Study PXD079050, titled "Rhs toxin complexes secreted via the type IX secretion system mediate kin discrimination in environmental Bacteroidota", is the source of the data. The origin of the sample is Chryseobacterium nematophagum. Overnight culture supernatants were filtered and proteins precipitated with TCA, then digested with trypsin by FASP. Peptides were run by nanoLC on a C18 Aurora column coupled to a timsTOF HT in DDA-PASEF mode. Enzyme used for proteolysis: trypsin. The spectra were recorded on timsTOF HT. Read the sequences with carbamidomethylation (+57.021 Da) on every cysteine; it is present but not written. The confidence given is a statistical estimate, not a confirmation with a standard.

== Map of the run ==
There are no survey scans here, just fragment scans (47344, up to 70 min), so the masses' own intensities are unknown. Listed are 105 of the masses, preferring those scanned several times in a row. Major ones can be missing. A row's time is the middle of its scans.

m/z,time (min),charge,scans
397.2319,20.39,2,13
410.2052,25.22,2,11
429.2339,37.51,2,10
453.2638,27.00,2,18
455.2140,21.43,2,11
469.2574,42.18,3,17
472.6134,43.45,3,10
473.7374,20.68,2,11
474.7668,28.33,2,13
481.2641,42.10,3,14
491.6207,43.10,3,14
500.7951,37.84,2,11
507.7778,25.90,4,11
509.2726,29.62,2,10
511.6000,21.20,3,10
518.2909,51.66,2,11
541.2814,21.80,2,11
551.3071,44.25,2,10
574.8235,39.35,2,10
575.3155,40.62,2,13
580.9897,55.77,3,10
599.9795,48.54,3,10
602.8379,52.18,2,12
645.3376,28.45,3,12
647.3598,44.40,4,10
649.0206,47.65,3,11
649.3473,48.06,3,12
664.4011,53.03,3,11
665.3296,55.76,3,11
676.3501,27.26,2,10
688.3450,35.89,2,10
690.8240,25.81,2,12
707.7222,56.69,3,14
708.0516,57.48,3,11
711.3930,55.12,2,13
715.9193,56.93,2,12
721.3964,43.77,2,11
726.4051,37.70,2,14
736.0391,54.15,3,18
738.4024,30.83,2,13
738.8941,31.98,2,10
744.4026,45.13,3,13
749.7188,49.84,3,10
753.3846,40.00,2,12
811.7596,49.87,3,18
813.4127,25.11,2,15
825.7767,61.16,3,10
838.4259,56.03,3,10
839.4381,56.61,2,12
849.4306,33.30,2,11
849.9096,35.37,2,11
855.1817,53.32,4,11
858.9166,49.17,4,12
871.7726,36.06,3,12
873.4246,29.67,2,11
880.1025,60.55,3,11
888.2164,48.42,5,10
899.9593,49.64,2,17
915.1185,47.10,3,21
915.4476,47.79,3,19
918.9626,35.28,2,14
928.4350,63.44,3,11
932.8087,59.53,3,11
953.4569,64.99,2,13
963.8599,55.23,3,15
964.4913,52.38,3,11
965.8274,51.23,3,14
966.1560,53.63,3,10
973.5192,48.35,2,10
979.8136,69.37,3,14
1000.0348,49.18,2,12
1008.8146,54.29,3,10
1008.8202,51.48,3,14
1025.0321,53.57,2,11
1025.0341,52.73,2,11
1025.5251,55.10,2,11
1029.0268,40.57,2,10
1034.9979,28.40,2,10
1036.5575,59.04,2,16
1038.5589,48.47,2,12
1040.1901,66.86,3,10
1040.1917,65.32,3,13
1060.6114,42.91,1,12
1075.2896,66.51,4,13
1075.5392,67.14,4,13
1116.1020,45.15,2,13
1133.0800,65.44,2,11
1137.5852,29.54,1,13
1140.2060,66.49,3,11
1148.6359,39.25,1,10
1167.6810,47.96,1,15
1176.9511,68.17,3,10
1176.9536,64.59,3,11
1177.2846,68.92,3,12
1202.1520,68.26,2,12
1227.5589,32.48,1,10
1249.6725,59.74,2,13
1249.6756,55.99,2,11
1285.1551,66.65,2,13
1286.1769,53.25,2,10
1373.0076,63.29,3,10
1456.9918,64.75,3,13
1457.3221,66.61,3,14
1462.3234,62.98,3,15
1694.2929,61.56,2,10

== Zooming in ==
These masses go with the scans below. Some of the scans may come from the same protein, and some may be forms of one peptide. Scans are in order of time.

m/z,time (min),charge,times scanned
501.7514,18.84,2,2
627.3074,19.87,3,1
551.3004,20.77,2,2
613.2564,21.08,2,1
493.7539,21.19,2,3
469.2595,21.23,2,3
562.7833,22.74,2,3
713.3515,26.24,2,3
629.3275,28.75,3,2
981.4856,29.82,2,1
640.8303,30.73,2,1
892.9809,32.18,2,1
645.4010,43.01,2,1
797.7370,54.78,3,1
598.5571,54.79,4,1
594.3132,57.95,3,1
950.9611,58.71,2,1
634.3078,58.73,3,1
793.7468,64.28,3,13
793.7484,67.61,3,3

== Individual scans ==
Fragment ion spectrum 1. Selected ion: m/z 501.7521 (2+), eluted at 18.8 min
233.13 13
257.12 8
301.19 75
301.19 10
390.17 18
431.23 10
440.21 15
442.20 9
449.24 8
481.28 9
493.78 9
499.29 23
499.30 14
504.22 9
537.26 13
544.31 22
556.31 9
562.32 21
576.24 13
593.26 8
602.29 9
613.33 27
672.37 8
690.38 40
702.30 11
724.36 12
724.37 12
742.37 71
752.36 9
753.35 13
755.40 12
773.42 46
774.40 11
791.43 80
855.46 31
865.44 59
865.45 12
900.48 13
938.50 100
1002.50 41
Proposed peptide: M[Oxidation]IENPTPGK, probability 99%
Protein: Thiol-activated cytolysin (D1632_04090, A0A3M7LEM4)
Explained peaks: a2 at 233.13, y3 at 301.19, b3 at 390.17, y5-H2O at 481.28, y5 at 499.29, b4 at 504.22, y6 at 613.33, b6 at 702.30, y7-H2O at 724.36, y7 at 742.37, y8 at 855.46, precursor at 1002.50

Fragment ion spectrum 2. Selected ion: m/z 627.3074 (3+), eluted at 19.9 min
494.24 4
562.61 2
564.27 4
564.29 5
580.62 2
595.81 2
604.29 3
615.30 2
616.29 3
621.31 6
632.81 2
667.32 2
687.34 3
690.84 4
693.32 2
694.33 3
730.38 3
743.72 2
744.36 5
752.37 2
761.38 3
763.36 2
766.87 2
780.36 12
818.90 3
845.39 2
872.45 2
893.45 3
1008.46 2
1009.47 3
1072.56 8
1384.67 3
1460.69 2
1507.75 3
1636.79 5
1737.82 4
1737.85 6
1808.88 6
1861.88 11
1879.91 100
Proposed peptide: AATEKDAGKDISESGAMAK, probability 99%
Protein: Cyclohex-1-ene-1-carbonyl-CoA dehydrogenase (D1632_13455, A0A3M7LAQ8)
Explained peaks: b10^2 at 494.24, y6 at 564.29, b6 at 616.29, precursor-H2O^3 at 621.31, y13^2 at 632.81, b7 at 687.34, y7 at 693.32, b8 at 744.36, y8 at 780.36, y16^2 at 818.90, b9 at 872.45, y9 at 893.45, y10 at 1008.46, b15 at 1460.69, y15 at 1507.75, y16 at 1636.79, y17 at 1737.82, y18 at 1808.88, precursor at 1879.91

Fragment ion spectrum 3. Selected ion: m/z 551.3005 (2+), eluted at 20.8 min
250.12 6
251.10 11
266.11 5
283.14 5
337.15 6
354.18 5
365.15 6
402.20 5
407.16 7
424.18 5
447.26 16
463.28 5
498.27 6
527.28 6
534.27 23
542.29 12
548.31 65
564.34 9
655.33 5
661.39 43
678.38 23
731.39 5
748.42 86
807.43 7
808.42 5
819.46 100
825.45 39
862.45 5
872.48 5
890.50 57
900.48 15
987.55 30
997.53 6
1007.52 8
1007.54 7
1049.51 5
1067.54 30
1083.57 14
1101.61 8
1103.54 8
Proposed peptide: NPAASITTAQK, probability 99%
Protein: Thiol-activated cytolysin (D1632_04090, A0A3M7LEM4)
Explained peaks: b3-NH3 at 266.11, b3 at 283.14, b4-NH3 at 337.15, b4 at 354.18, internal TTAQ at 402.20, b5-NH3 at 424.18, y4 at 447.26, precursor-H2O^2 at 542.29, y5 at 548.31, b7 at 655.33, y6 at 661.39, y7-NH3 at 731.39, y7 at 748.42, y8 at 819.46, y9-H2O at 872.48, y9 at 890.50, y10 at 987.55
Further peaks fit a co-eluting peptide: DYFNTSTKK (2+), giving y4 at 463.28, y5 at 564.34, y6 at 678.38, y7 at 825.45

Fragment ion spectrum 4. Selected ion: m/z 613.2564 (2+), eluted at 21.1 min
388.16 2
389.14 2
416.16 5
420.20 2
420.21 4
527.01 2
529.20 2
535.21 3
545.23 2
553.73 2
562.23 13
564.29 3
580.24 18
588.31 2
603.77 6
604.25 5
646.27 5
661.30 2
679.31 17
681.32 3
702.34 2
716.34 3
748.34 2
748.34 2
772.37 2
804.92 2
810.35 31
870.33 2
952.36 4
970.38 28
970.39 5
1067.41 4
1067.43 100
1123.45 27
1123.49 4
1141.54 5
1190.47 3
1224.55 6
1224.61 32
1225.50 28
Proposed peptide: TGPCMVCGSEK, probability 99%
Protein: NAD(P)H-dependent oxidoreductase subunit E (D1631_05235, A0A3M7TDM6)
Explained peaks: a4 at 388.16, b4 at 416.16, y4 at 420.21, b5-H2O at 529.20, y10-H2O^2 at 553.73, y5-H2O at 562.23, y5 at 580.24, precursor-H2O^2 at 604.25, b6 at 646.27, y6-H2O at 661.30, y6 at 679.31, y7 at 810.35, y8-H2O at 952.36, y8 at 970.38, y9 at 1067.43, precursor at 1225.50

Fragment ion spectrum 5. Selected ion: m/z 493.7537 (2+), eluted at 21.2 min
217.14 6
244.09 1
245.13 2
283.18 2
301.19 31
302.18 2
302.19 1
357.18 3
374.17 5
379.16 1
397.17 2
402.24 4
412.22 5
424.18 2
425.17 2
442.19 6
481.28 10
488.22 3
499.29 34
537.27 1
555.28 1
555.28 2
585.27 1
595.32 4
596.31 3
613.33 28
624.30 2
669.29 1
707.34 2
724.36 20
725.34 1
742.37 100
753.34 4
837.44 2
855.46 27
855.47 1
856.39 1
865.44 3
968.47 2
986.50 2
Compared with scan 1, this peptide measures about 16.00 Da lighter. The peaks in common include scan 1's y3, y5, y6, y7 and y8. Shifted by that mass: scan 1's b3 to 374.17, b4 to 488.22.
Proposed peptide: MIENPTPGK, probability 99%
Protein: Thiol-activated cytolysin (D1632_04090, A0A3M7LEM4)
Explained peaks: a2 at 217.14, internal EN at 244.09, b2 at 245.13, y3-H2O at 283.18, y3 at 301.19, internal IEN at 357.18, b3 at 374.17, y4 at 402.24, internal ENPT at 442.19, y5-H2O at 481.28, b4 at 488.22, y5 at 499.29, b5 at 585.27, y6-H2O at 595.32, y6-NH3 at 596.31, y6 at 613.33, b6-NH3 at 669.29, y7-H2O at 724.36, y7-NH3 at 725.34, y7 at 742.37, y8 at 855.46, precursor at 986.50

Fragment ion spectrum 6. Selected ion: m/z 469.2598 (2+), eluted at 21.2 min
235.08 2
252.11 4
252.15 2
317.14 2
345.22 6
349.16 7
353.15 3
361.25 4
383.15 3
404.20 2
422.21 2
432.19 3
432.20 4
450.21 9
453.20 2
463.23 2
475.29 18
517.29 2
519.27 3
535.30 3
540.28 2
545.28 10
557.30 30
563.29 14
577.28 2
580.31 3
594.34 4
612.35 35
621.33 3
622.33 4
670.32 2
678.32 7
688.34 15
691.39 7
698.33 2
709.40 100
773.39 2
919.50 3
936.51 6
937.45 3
Proposed peptide: DLPHNTLK, probability 99%
Protein: Thiol-activated cytolysin (D1632_04090, A0A3M7LEM4)
Explained peaks: internal PHN at 349.16, internal HNT at 353.15, y3 at 361.25, internal PHNT at 450.21, b4 at 463.23, y4 at 475.29, internal PHNTL at 563.29, y5-H2O at 594.34, y5 at 612.35, b6 at 678.32, y6-H2O at 691.39, y6 at 709.40, b7-H2O at 773.39
Further peaks fit a co-eluting peptide: NHMPDIGR (2+), giving b2 at 252.11, y3 at 345.22, b3 at 383.15, y5 at 557.30, y6 at 688.34

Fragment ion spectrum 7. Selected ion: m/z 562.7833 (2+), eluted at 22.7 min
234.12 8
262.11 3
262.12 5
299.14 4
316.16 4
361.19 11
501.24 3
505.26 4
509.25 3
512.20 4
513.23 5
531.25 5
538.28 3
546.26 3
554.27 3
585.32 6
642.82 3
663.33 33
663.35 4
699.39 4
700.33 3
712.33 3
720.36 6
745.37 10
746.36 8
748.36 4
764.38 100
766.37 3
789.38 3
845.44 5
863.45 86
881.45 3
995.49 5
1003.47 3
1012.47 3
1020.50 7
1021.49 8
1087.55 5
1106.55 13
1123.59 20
Proposed peptide: NFVTTGAEASK, probability 90%
Protein: Thiol-activated cytolysin (D1632_04090, A0A3M7LEM4)
Explained peaks: a2 at 234.12, b2 at 262.12, b3 at 361.19, y5 at 505.26, b5-NH3 at 546.26, precursor-NH3^2 at 554.27, y7 at 663.33, y8-H2O at 746.36, y8 at 764.38, y9-H2O at 845.44, y9 at 863.45

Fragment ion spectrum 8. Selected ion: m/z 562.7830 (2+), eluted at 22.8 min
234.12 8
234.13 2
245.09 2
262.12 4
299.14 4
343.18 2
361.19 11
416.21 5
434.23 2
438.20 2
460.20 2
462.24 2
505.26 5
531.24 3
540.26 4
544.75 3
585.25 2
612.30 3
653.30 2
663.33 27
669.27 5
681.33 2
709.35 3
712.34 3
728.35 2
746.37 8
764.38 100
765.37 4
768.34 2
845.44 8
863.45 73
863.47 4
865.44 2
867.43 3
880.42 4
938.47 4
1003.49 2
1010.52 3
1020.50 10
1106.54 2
Same precursor as scan 7 and at about the same time. The peaks in common include that scan's b2, b3, y5, y7, y8 and y9.
Proposed peptide: NFVTTGAEASK, probability 99%
Protein: Thiol-activated cytolysin (D1632_04090, A0A3M7LEM4)
Explained peaks: a2 at 234.12, b2-NH3 at 245.09, b2 at 262.12, b3-H2O at 343.18, b3 at 361.19, y4-H2O at 416.21, y4 at 434.23, b4 at 462.24, y5 at 505.26, y7 at 663.33, y8-H2O at 746.37, y8 at 764.38, y9-H2O at 845.44, y9 at 863.45, y10 at 1010.52

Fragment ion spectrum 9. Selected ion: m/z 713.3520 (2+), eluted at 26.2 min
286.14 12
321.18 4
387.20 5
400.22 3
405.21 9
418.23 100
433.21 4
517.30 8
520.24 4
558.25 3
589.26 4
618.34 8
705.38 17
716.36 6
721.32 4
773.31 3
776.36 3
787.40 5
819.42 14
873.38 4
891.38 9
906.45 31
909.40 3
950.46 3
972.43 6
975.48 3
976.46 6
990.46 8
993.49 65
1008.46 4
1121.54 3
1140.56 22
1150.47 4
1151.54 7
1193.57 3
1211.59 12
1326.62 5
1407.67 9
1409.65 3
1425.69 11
Proposed peptide: VDAFSSNSTVPSSK, probability 99%
Protein: Thiol-activated cytolysin (D1632_04090, A0A3M7LEM4)
Explained peaks: b3 at 286.14, y3 at 321.18, y4-H2O at 400.22, a4 at 405.21, y4 at 418.23, b4 at 433.21, y5 at 517.30, b5 at 520.24, b6-H2O at 589.26, y6 at 618.34, y7 at 705.38, b7 at 721.32, y8 at 819.42, b9-H2O at 891.38, y9 at 906.45, b9 at 909.40, y10-H2O at 975.48, y10-NH3 at 976.46, b10-H2O at 990.46, y10 at 993.49, b10 at 1008.46, y11 at 1140.56, y12 at 1211.59, y13 at 1326.62, precursor at 1425.69

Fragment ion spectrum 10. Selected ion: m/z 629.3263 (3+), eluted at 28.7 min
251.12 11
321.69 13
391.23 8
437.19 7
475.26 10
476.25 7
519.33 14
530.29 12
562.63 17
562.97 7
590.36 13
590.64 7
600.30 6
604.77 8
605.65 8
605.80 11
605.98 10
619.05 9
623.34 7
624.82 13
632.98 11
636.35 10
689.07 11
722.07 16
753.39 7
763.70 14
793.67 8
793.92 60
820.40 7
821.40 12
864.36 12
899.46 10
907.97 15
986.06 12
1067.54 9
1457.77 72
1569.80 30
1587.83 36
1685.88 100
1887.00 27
Proposed peptide: AEVEGERVPVDDAKPFK, probability 99%
Protein: OsmC family peroxiredoxin (D1632_04230, A0A3M7LFE2)
Explained peaks: y3 at 391.23, y4 at 519.33, y15^3 at 562.63, y5 at 590.36, y16^3 at 605.65, y16^3 isotope at 605.98, y11^2 at 636.35, y14^2 at 793.92, y16-NH3^2 at 899.46, y16^2 at 907.97, y13 at 1457.77, y14-NH3 at 1569.80, y15 at 1685.88

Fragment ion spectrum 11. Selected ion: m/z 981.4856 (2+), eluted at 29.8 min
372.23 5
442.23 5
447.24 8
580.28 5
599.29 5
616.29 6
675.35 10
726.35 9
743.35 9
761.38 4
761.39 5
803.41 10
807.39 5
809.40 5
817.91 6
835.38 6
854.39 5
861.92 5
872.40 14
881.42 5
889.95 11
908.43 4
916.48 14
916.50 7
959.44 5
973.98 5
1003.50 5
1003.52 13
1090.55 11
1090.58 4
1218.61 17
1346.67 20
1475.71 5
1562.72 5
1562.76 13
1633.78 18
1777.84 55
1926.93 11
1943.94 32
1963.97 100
Proposed peptide: AQKASQLSFEKYCSVSK isolated at M+1, probability 70%; AQ[Deamidated]KASQLSFEKYCSVSK, probability 20%
A deamidated peptide is hard to tell from a heavier isotope of the unmodified one.
Protein: OsmC family peroxiredoxin (D1632_04230, A0A3M7LFE2)
Explained peaks, assuming the first: y5 at 580.28, y6 at 743.35, y7-NH3 at 854.39, b10 at 1090.55, y12 at 1475.71, y13 at 1562.76, y14 at 1633.78

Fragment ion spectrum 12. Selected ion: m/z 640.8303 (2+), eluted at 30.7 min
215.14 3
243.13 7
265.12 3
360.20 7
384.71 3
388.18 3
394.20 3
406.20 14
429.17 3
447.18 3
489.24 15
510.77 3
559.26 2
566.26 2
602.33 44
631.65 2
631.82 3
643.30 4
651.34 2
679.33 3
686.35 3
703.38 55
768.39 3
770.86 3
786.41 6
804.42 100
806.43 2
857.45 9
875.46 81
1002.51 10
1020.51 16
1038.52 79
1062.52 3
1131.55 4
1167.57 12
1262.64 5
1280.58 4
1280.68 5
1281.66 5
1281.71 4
Proposed peptide: LEYATTLQ[Deamidated]NAR, probability 98%
Protein: Thiol-activated cytolysin (D1632_04090, A0A3M7LEM4)
Explained peaks: a2 at 215.14, b2 at 243.13, y3 at 360.20, b3-H2O at 388.18, y7-NH3^2 at 394.20, b3 at 406.20, y4 at 489.24, y5 at 602.33, precursor-H2O^2 at 631.82, b6 at 679.33, y6-NH3 at 686.35, y6 at 703.38, y7-H2O at 786.41, y7 at 804.42, y8-H2O at 857.45, y8 at 875.46, y9-H2O at 1020.51, y9 at 1038.52, y10 at 1167.57

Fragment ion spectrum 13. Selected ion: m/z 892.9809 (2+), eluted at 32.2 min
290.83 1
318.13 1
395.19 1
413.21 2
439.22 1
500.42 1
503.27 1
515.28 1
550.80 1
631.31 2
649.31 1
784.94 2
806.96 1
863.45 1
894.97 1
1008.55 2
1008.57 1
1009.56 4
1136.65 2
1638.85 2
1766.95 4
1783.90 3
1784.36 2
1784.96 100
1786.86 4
Proposed peptide: SETIAFKPESLAQVHK, probability 90%
Protein: NAD(P)H-dependent oxidoreductase subunit E (D1631_05235, A0A3M7TDM6)
Explained peaks: b3 at 318.13, b4-H2O at 413.21, b6-H2O at 631.31, b6 at 649.31, y14^2 at 784.94, y9 at 1008.55, y10 at 1136.65, b15 at 1638.85, precursor at 1784.96

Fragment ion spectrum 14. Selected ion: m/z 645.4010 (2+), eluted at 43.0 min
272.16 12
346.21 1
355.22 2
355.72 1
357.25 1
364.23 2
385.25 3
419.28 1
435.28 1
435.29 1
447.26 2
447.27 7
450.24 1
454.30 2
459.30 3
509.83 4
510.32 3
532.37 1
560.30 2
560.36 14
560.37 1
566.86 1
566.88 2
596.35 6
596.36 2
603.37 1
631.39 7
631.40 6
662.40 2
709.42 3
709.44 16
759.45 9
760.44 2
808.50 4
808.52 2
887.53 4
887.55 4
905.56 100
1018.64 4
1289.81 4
Proposed peptide: SALLPVLHLAQK, probability 99%
Protein: NAD(P)H-dependent oxidoreductase subunit E (D1631_05235, A0A3M7TDM6)
Explained peaks: b3 at 272.16, y3 at 346.21, y6^2 at 355.22, a4 at 357.25, b4 at 385.25, internal LHLA at 435.28, internal PVLH at 447.27, y4 at 459.30, y9^2 at 509.83, internal PVLHL at 560.36, y5 at 596.35, internal PVLHLA at 631.39, y6 at 709.44, y7 at 808.50, y8 at 905.56, y9 at 1018.64, precursor at 1289.81

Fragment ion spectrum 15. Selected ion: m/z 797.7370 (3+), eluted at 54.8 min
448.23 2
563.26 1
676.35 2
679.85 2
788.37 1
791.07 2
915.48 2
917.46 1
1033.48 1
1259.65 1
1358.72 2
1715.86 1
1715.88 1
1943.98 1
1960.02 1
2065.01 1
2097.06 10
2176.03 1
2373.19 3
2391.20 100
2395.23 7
Proposed peptide: FFHENLTIEKVDEILDLCR, probability 90%
Protein: NAD(P)H-dependent oxidoreductase subunit E (D1631_05235, A0A3M7TDM6)
Explained peaks: y3 at 448.23, y4 at 563.26, y5 at 676.35, b11^2 at 679.85, b6 at 788.37, y8 at 1033.48, b10 at 1259.65, b11 at 1358.72, b14 at 1715.86, b16 at 1943.98, y16 at 1960.02, y17 at 2097.06, precursor at 2391.20

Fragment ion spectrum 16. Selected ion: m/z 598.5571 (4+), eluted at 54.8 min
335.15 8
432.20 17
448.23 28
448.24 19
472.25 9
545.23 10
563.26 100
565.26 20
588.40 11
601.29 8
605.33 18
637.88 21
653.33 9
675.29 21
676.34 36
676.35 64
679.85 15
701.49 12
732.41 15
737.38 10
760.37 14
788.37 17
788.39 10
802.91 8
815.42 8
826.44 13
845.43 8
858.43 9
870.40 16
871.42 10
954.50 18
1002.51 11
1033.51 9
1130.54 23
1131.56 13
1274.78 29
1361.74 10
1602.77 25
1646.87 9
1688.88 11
Same neutral mass as scan 15, in a different charge state and at about the same time. Shared peaks include scan 15's b6, b11^2, y3, y4 and y5.
Proposed peptide: FFHENLTIEKVDEILDLCR, probability 99%
Protein: NAD(P)H-dependent oxidoreductase subunit E (D1631_05235, A0A3M7TDM6)
Explained peaks: y2 at 335.15, b3 at 432.20, y3 at 448.23, y4 at 563.26, b5 at 675.29, y5 at 676.35, b11^2 at 679.85, b12^2 at 737.38, b6 at 788.37, b14^2 at 858.43, b7-H2O at 871.42, b8 at 1002.51, y8 at 1033.51, b9 at 1131.56, b13 at 1602.77

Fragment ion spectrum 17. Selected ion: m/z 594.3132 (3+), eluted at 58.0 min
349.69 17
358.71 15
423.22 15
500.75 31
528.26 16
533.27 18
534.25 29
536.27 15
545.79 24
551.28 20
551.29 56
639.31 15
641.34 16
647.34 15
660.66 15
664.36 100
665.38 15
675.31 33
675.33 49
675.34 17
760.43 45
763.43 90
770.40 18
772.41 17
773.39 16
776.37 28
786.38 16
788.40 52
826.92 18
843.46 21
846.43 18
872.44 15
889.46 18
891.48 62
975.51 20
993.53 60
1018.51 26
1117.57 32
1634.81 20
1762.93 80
Proposed peptide: KHFDFLTEVIQEFK, probability 99%
Protein: Pyridoxine 5'-phosphate synthase (pdxJ, A0A3M7LAD3)
Explained peaks: y3 at 423.22, b8-H2O^2 at 500.75, b4 at 528.26, y4-H2O at 533.27, y4-NH3 at 534.25, y4 at 551.29, y5-NH3 at 647.34, y5 at 664.36, b5 at 675.33, y6 at 763.43, b6-H2O at 770.40, b6 at 788.40, y13^2 at 826.92, b7-NH3 at 872.44, b7 at 889.46, y8-H2O at 975.51, y8 at 993.53, b8 at 1018.51, b9 at 1117.57, b13 at 1634.81

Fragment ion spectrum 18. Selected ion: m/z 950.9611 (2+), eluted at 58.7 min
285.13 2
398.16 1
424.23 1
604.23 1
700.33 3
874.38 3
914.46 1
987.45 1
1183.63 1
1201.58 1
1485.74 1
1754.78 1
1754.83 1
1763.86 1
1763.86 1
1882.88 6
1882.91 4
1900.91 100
Proposed peptide: HFMGMNGVLTLFENYK, probability 99%
Protein: Thiol-activated cytolysin (D1632_04090, A0A3M7LEM4)
Explained peaks: b2 at 285.13, b3-H2O at 398.16, y3 at 424.23, b5 at 604.23, y5 at 700.33, b8 at 874.38, y7 at 914.46, b9 at 987.45, y10 at 1183.63, b11 at 1201.58, y13 at 1485.74, b15 at 1754.78, y15 at 1763.86, precursor at 1900.91

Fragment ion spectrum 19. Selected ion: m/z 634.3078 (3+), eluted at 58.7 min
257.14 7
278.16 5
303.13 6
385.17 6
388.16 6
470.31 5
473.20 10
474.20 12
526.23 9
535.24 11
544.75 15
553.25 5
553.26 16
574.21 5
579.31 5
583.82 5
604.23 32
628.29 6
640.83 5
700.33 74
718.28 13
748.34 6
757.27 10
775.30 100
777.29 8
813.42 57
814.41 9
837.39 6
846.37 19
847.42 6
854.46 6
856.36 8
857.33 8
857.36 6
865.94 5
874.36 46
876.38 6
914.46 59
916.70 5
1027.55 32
The same neutral mass as scan 18, in a different charge state and at about the same time. Shared peaks include scan 18's b5, b8, y5 and y7.
Proposed peptide: HFMGMNGVLTLFENYK, probability 99%
Protein: Thiol-activated cytolysin (D1632_04090, A0A3M7LEM4)
Explained peaks: a2 at 257.14, b7^2 at 388.16, b4 at 473.20, y4-H2O at 535.24, b10^2 at 544.75, y4 at 553.26, b5 at 604.23, precursor-H2O^3 at 628.29, y11-NH3^2 at 640.83, y5 at 700.33, b6 at 718.28, b7 at 775.30, y6 at 813.42, a8 at 846.37, b8-H2O at 856.36, b8-NH3 at 857.36, b8 at 874.36, y7 at 914.46, y8 at 1027.55

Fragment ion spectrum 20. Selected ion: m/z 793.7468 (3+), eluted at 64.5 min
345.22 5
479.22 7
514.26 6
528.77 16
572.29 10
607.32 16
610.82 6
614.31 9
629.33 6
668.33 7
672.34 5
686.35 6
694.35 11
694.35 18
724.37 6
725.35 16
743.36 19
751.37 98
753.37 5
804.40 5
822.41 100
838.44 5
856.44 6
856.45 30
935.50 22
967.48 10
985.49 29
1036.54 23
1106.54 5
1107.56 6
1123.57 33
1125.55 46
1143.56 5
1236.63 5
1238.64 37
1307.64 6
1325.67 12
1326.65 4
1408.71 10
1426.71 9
Proposed peptide: QLGGSATAGLEASISTLAGSFDAVR, probability 99%
Protein: Thiol-activated cytolysin (D1632_04090, A0A3M7LEM4)
Explained peaks: y3 at 345.22, b6 at 514.26, y5 at 607.32, b8-H2O at 668.33, b8 at 686.35, y6 at 694.35, b9-H2O at 725.35, b9 at 743.36, y7 at 751.37, y8-H2O at 804.40, y8 at 822.41, b10-H2O at 838.44, b10 at 856.45, y9 at 935.50, b11-H2O at 967.48, b11 at 985.49, y10 at 1036.54, y11-NH3 at 1106.54, y11-NH3 isotope at 1107.56, y11 at 1123.57, b13-H2O at 1125.55, b13 at 1143.56, b14-H2O at 1238.64, b15-H2O at 1325.67, b15-NH3 at 1326.65, b16-H2O at 1426.71

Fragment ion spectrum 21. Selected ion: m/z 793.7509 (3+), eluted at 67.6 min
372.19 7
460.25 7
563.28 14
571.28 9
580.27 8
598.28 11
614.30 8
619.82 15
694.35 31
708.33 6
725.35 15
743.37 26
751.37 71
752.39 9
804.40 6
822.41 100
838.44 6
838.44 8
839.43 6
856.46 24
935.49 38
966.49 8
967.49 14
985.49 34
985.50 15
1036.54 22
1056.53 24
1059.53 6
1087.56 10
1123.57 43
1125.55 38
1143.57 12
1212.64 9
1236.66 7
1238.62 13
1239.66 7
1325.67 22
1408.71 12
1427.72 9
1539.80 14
Same precursor as scan 20, but 3 min later. The peaks in common include that scan's b11, b13, y6, y7, y8, y9, y10 and y11.
Proposed peptide: QLGGSATAGLEASISTLAGSFDAVR, probability 99%
Protein: Thiol-activated cytolysin (D1632_04090, A0A3M7LEM4)
Explained peaks: y4 at 460.25, b7-NH3 at 598.28, y6 at 694.35, b9-H2O at 725.35, b9 at 743.37, y7 at 751.37, y8-H2O at 804.40, y8 at 822.41, y17-H2O^2 at 838.44, b10-H2O at 838.44, b10-NH3 at 839.43, b10 at 856.46, y9 at 935.49, b11-H2O at 967.49, b11 at 985.50, y10 at 1036.54, b12 at 1056.53, y11 at 1123.57, b13-H2O at 1125.55, b13 at 1143.57, y12 at 1236.66, b14-H2O at 1238.62, b15-H2O at 1325.67, b17-H2O at 1539.80

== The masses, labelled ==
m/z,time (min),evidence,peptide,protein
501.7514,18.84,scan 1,M[Oxidation]IENPTPGK,Thiol-activated cytolysin (A0A3M7LEM4)
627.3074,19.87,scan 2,AATEKDAGKDISESGAMAK,Cyclohex-1-ene-1-carbonyl-CoA dehydrogenase (A0A3M7LAQ8)
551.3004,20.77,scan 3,NPAASITTAQK,Thiol-activated cytolysin (A0A3M7LEM4)
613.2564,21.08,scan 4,TGPCMVCGSEK,NAD(P)H-dependent oxidoreductase subunit E (A0A3M7TDM6)
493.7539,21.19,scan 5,MIENPTPGK,Thiol-activated cytolysin (A0A3M7LEM4)
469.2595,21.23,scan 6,DLPHNTLK,Thiol-activated cytolysin (A0A3M7LEM4)
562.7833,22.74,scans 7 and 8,NFVTTGAEASK,Thiol-activated cytolysin (A0A3M7LEM4)
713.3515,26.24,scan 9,VDAFSSNSTVPSSK,Thiol-activated cytolysin (A0A3M7LEM4)
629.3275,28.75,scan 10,AEVEGERVPVDDAKPFK,OsmC family peroxiredoxin (A0A3M7LFE2)
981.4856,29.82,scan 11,AQKASQLSFEKYCSVSK isolated at M+1 (uncertain),OsmC family peroxiredoxin (A0A3M7LFE2)
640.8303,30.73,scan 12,LEYATTLQ[Deamidated]NAR,Thiol-activated cytolysin (A0A3M7LEM4)
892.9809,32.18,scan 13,SETIAFKPESLAQVHK,NAD(P)H-dependent oxidoreductase subunit E (A0A3M7TDM6)
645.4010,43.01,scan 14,SALLPVLHLAQK,NAD(P)H-dependent oxidoreductase subunit E (A0A3M7TDM6)
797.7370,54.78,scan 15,FFHENLTIEKVDEILDLCR,NAD(P)H-dependent oxidoreductase subunit E (A0A3M7TDM6)
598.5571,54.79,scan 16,FFHENLTIEKVDEILDLCR,NAD(P)H-dependent oxidoreductase subunit E (A0A3M7TDM6)
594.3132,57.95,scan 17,KHFDFLTEVIQEFK,pdxJ
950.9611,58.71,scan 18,HFMGMNGVLTLFENYK,Thiol-activated cytolysin (A0A3M7LEM4)
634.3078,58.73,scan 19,HFMGMNGVLTLFENYK,Thiol-activated cytolysin (A0A3M7LEM4)
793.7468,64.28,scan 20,QLGGSATAGLEASISTLAGSFDAVR,Thiol-activated cytolysin (A0A3M7LEM4)
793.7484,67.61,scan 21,QLGGSATAGLEASISTLAGSFDAVR,Thiol-activated cytolysin (A0A3M7LEM4)

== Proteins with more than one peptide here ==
- Scans 1, 3, 5, 6, 7, 8, 9, 12, 18, 19, 20 and 21: 8 peptides of Thiol-activated cytolysin (D1632_04090, A0A3M7LEM4). These scans cover residues 124-146, 293-314, 319-354, 475-490 and 519-526 of its 538 residues.
- Scans 4, 13, 14, 15 and 16: 4 peptides of NAD(P)H-dependent oxidoreductase subunit E (D1631_05235, A0A3M7TDM6). These scans cover residues 2-17, 29-40, 90-100 and 144-162 of its 169 residues.
- Scans 10 and 11: 2 peptides of OsmC family peroxiredoxin (D1632_04230, A0A3M7LFE2). These scans cover residues 71-87 and 104-120 of its 139 residues.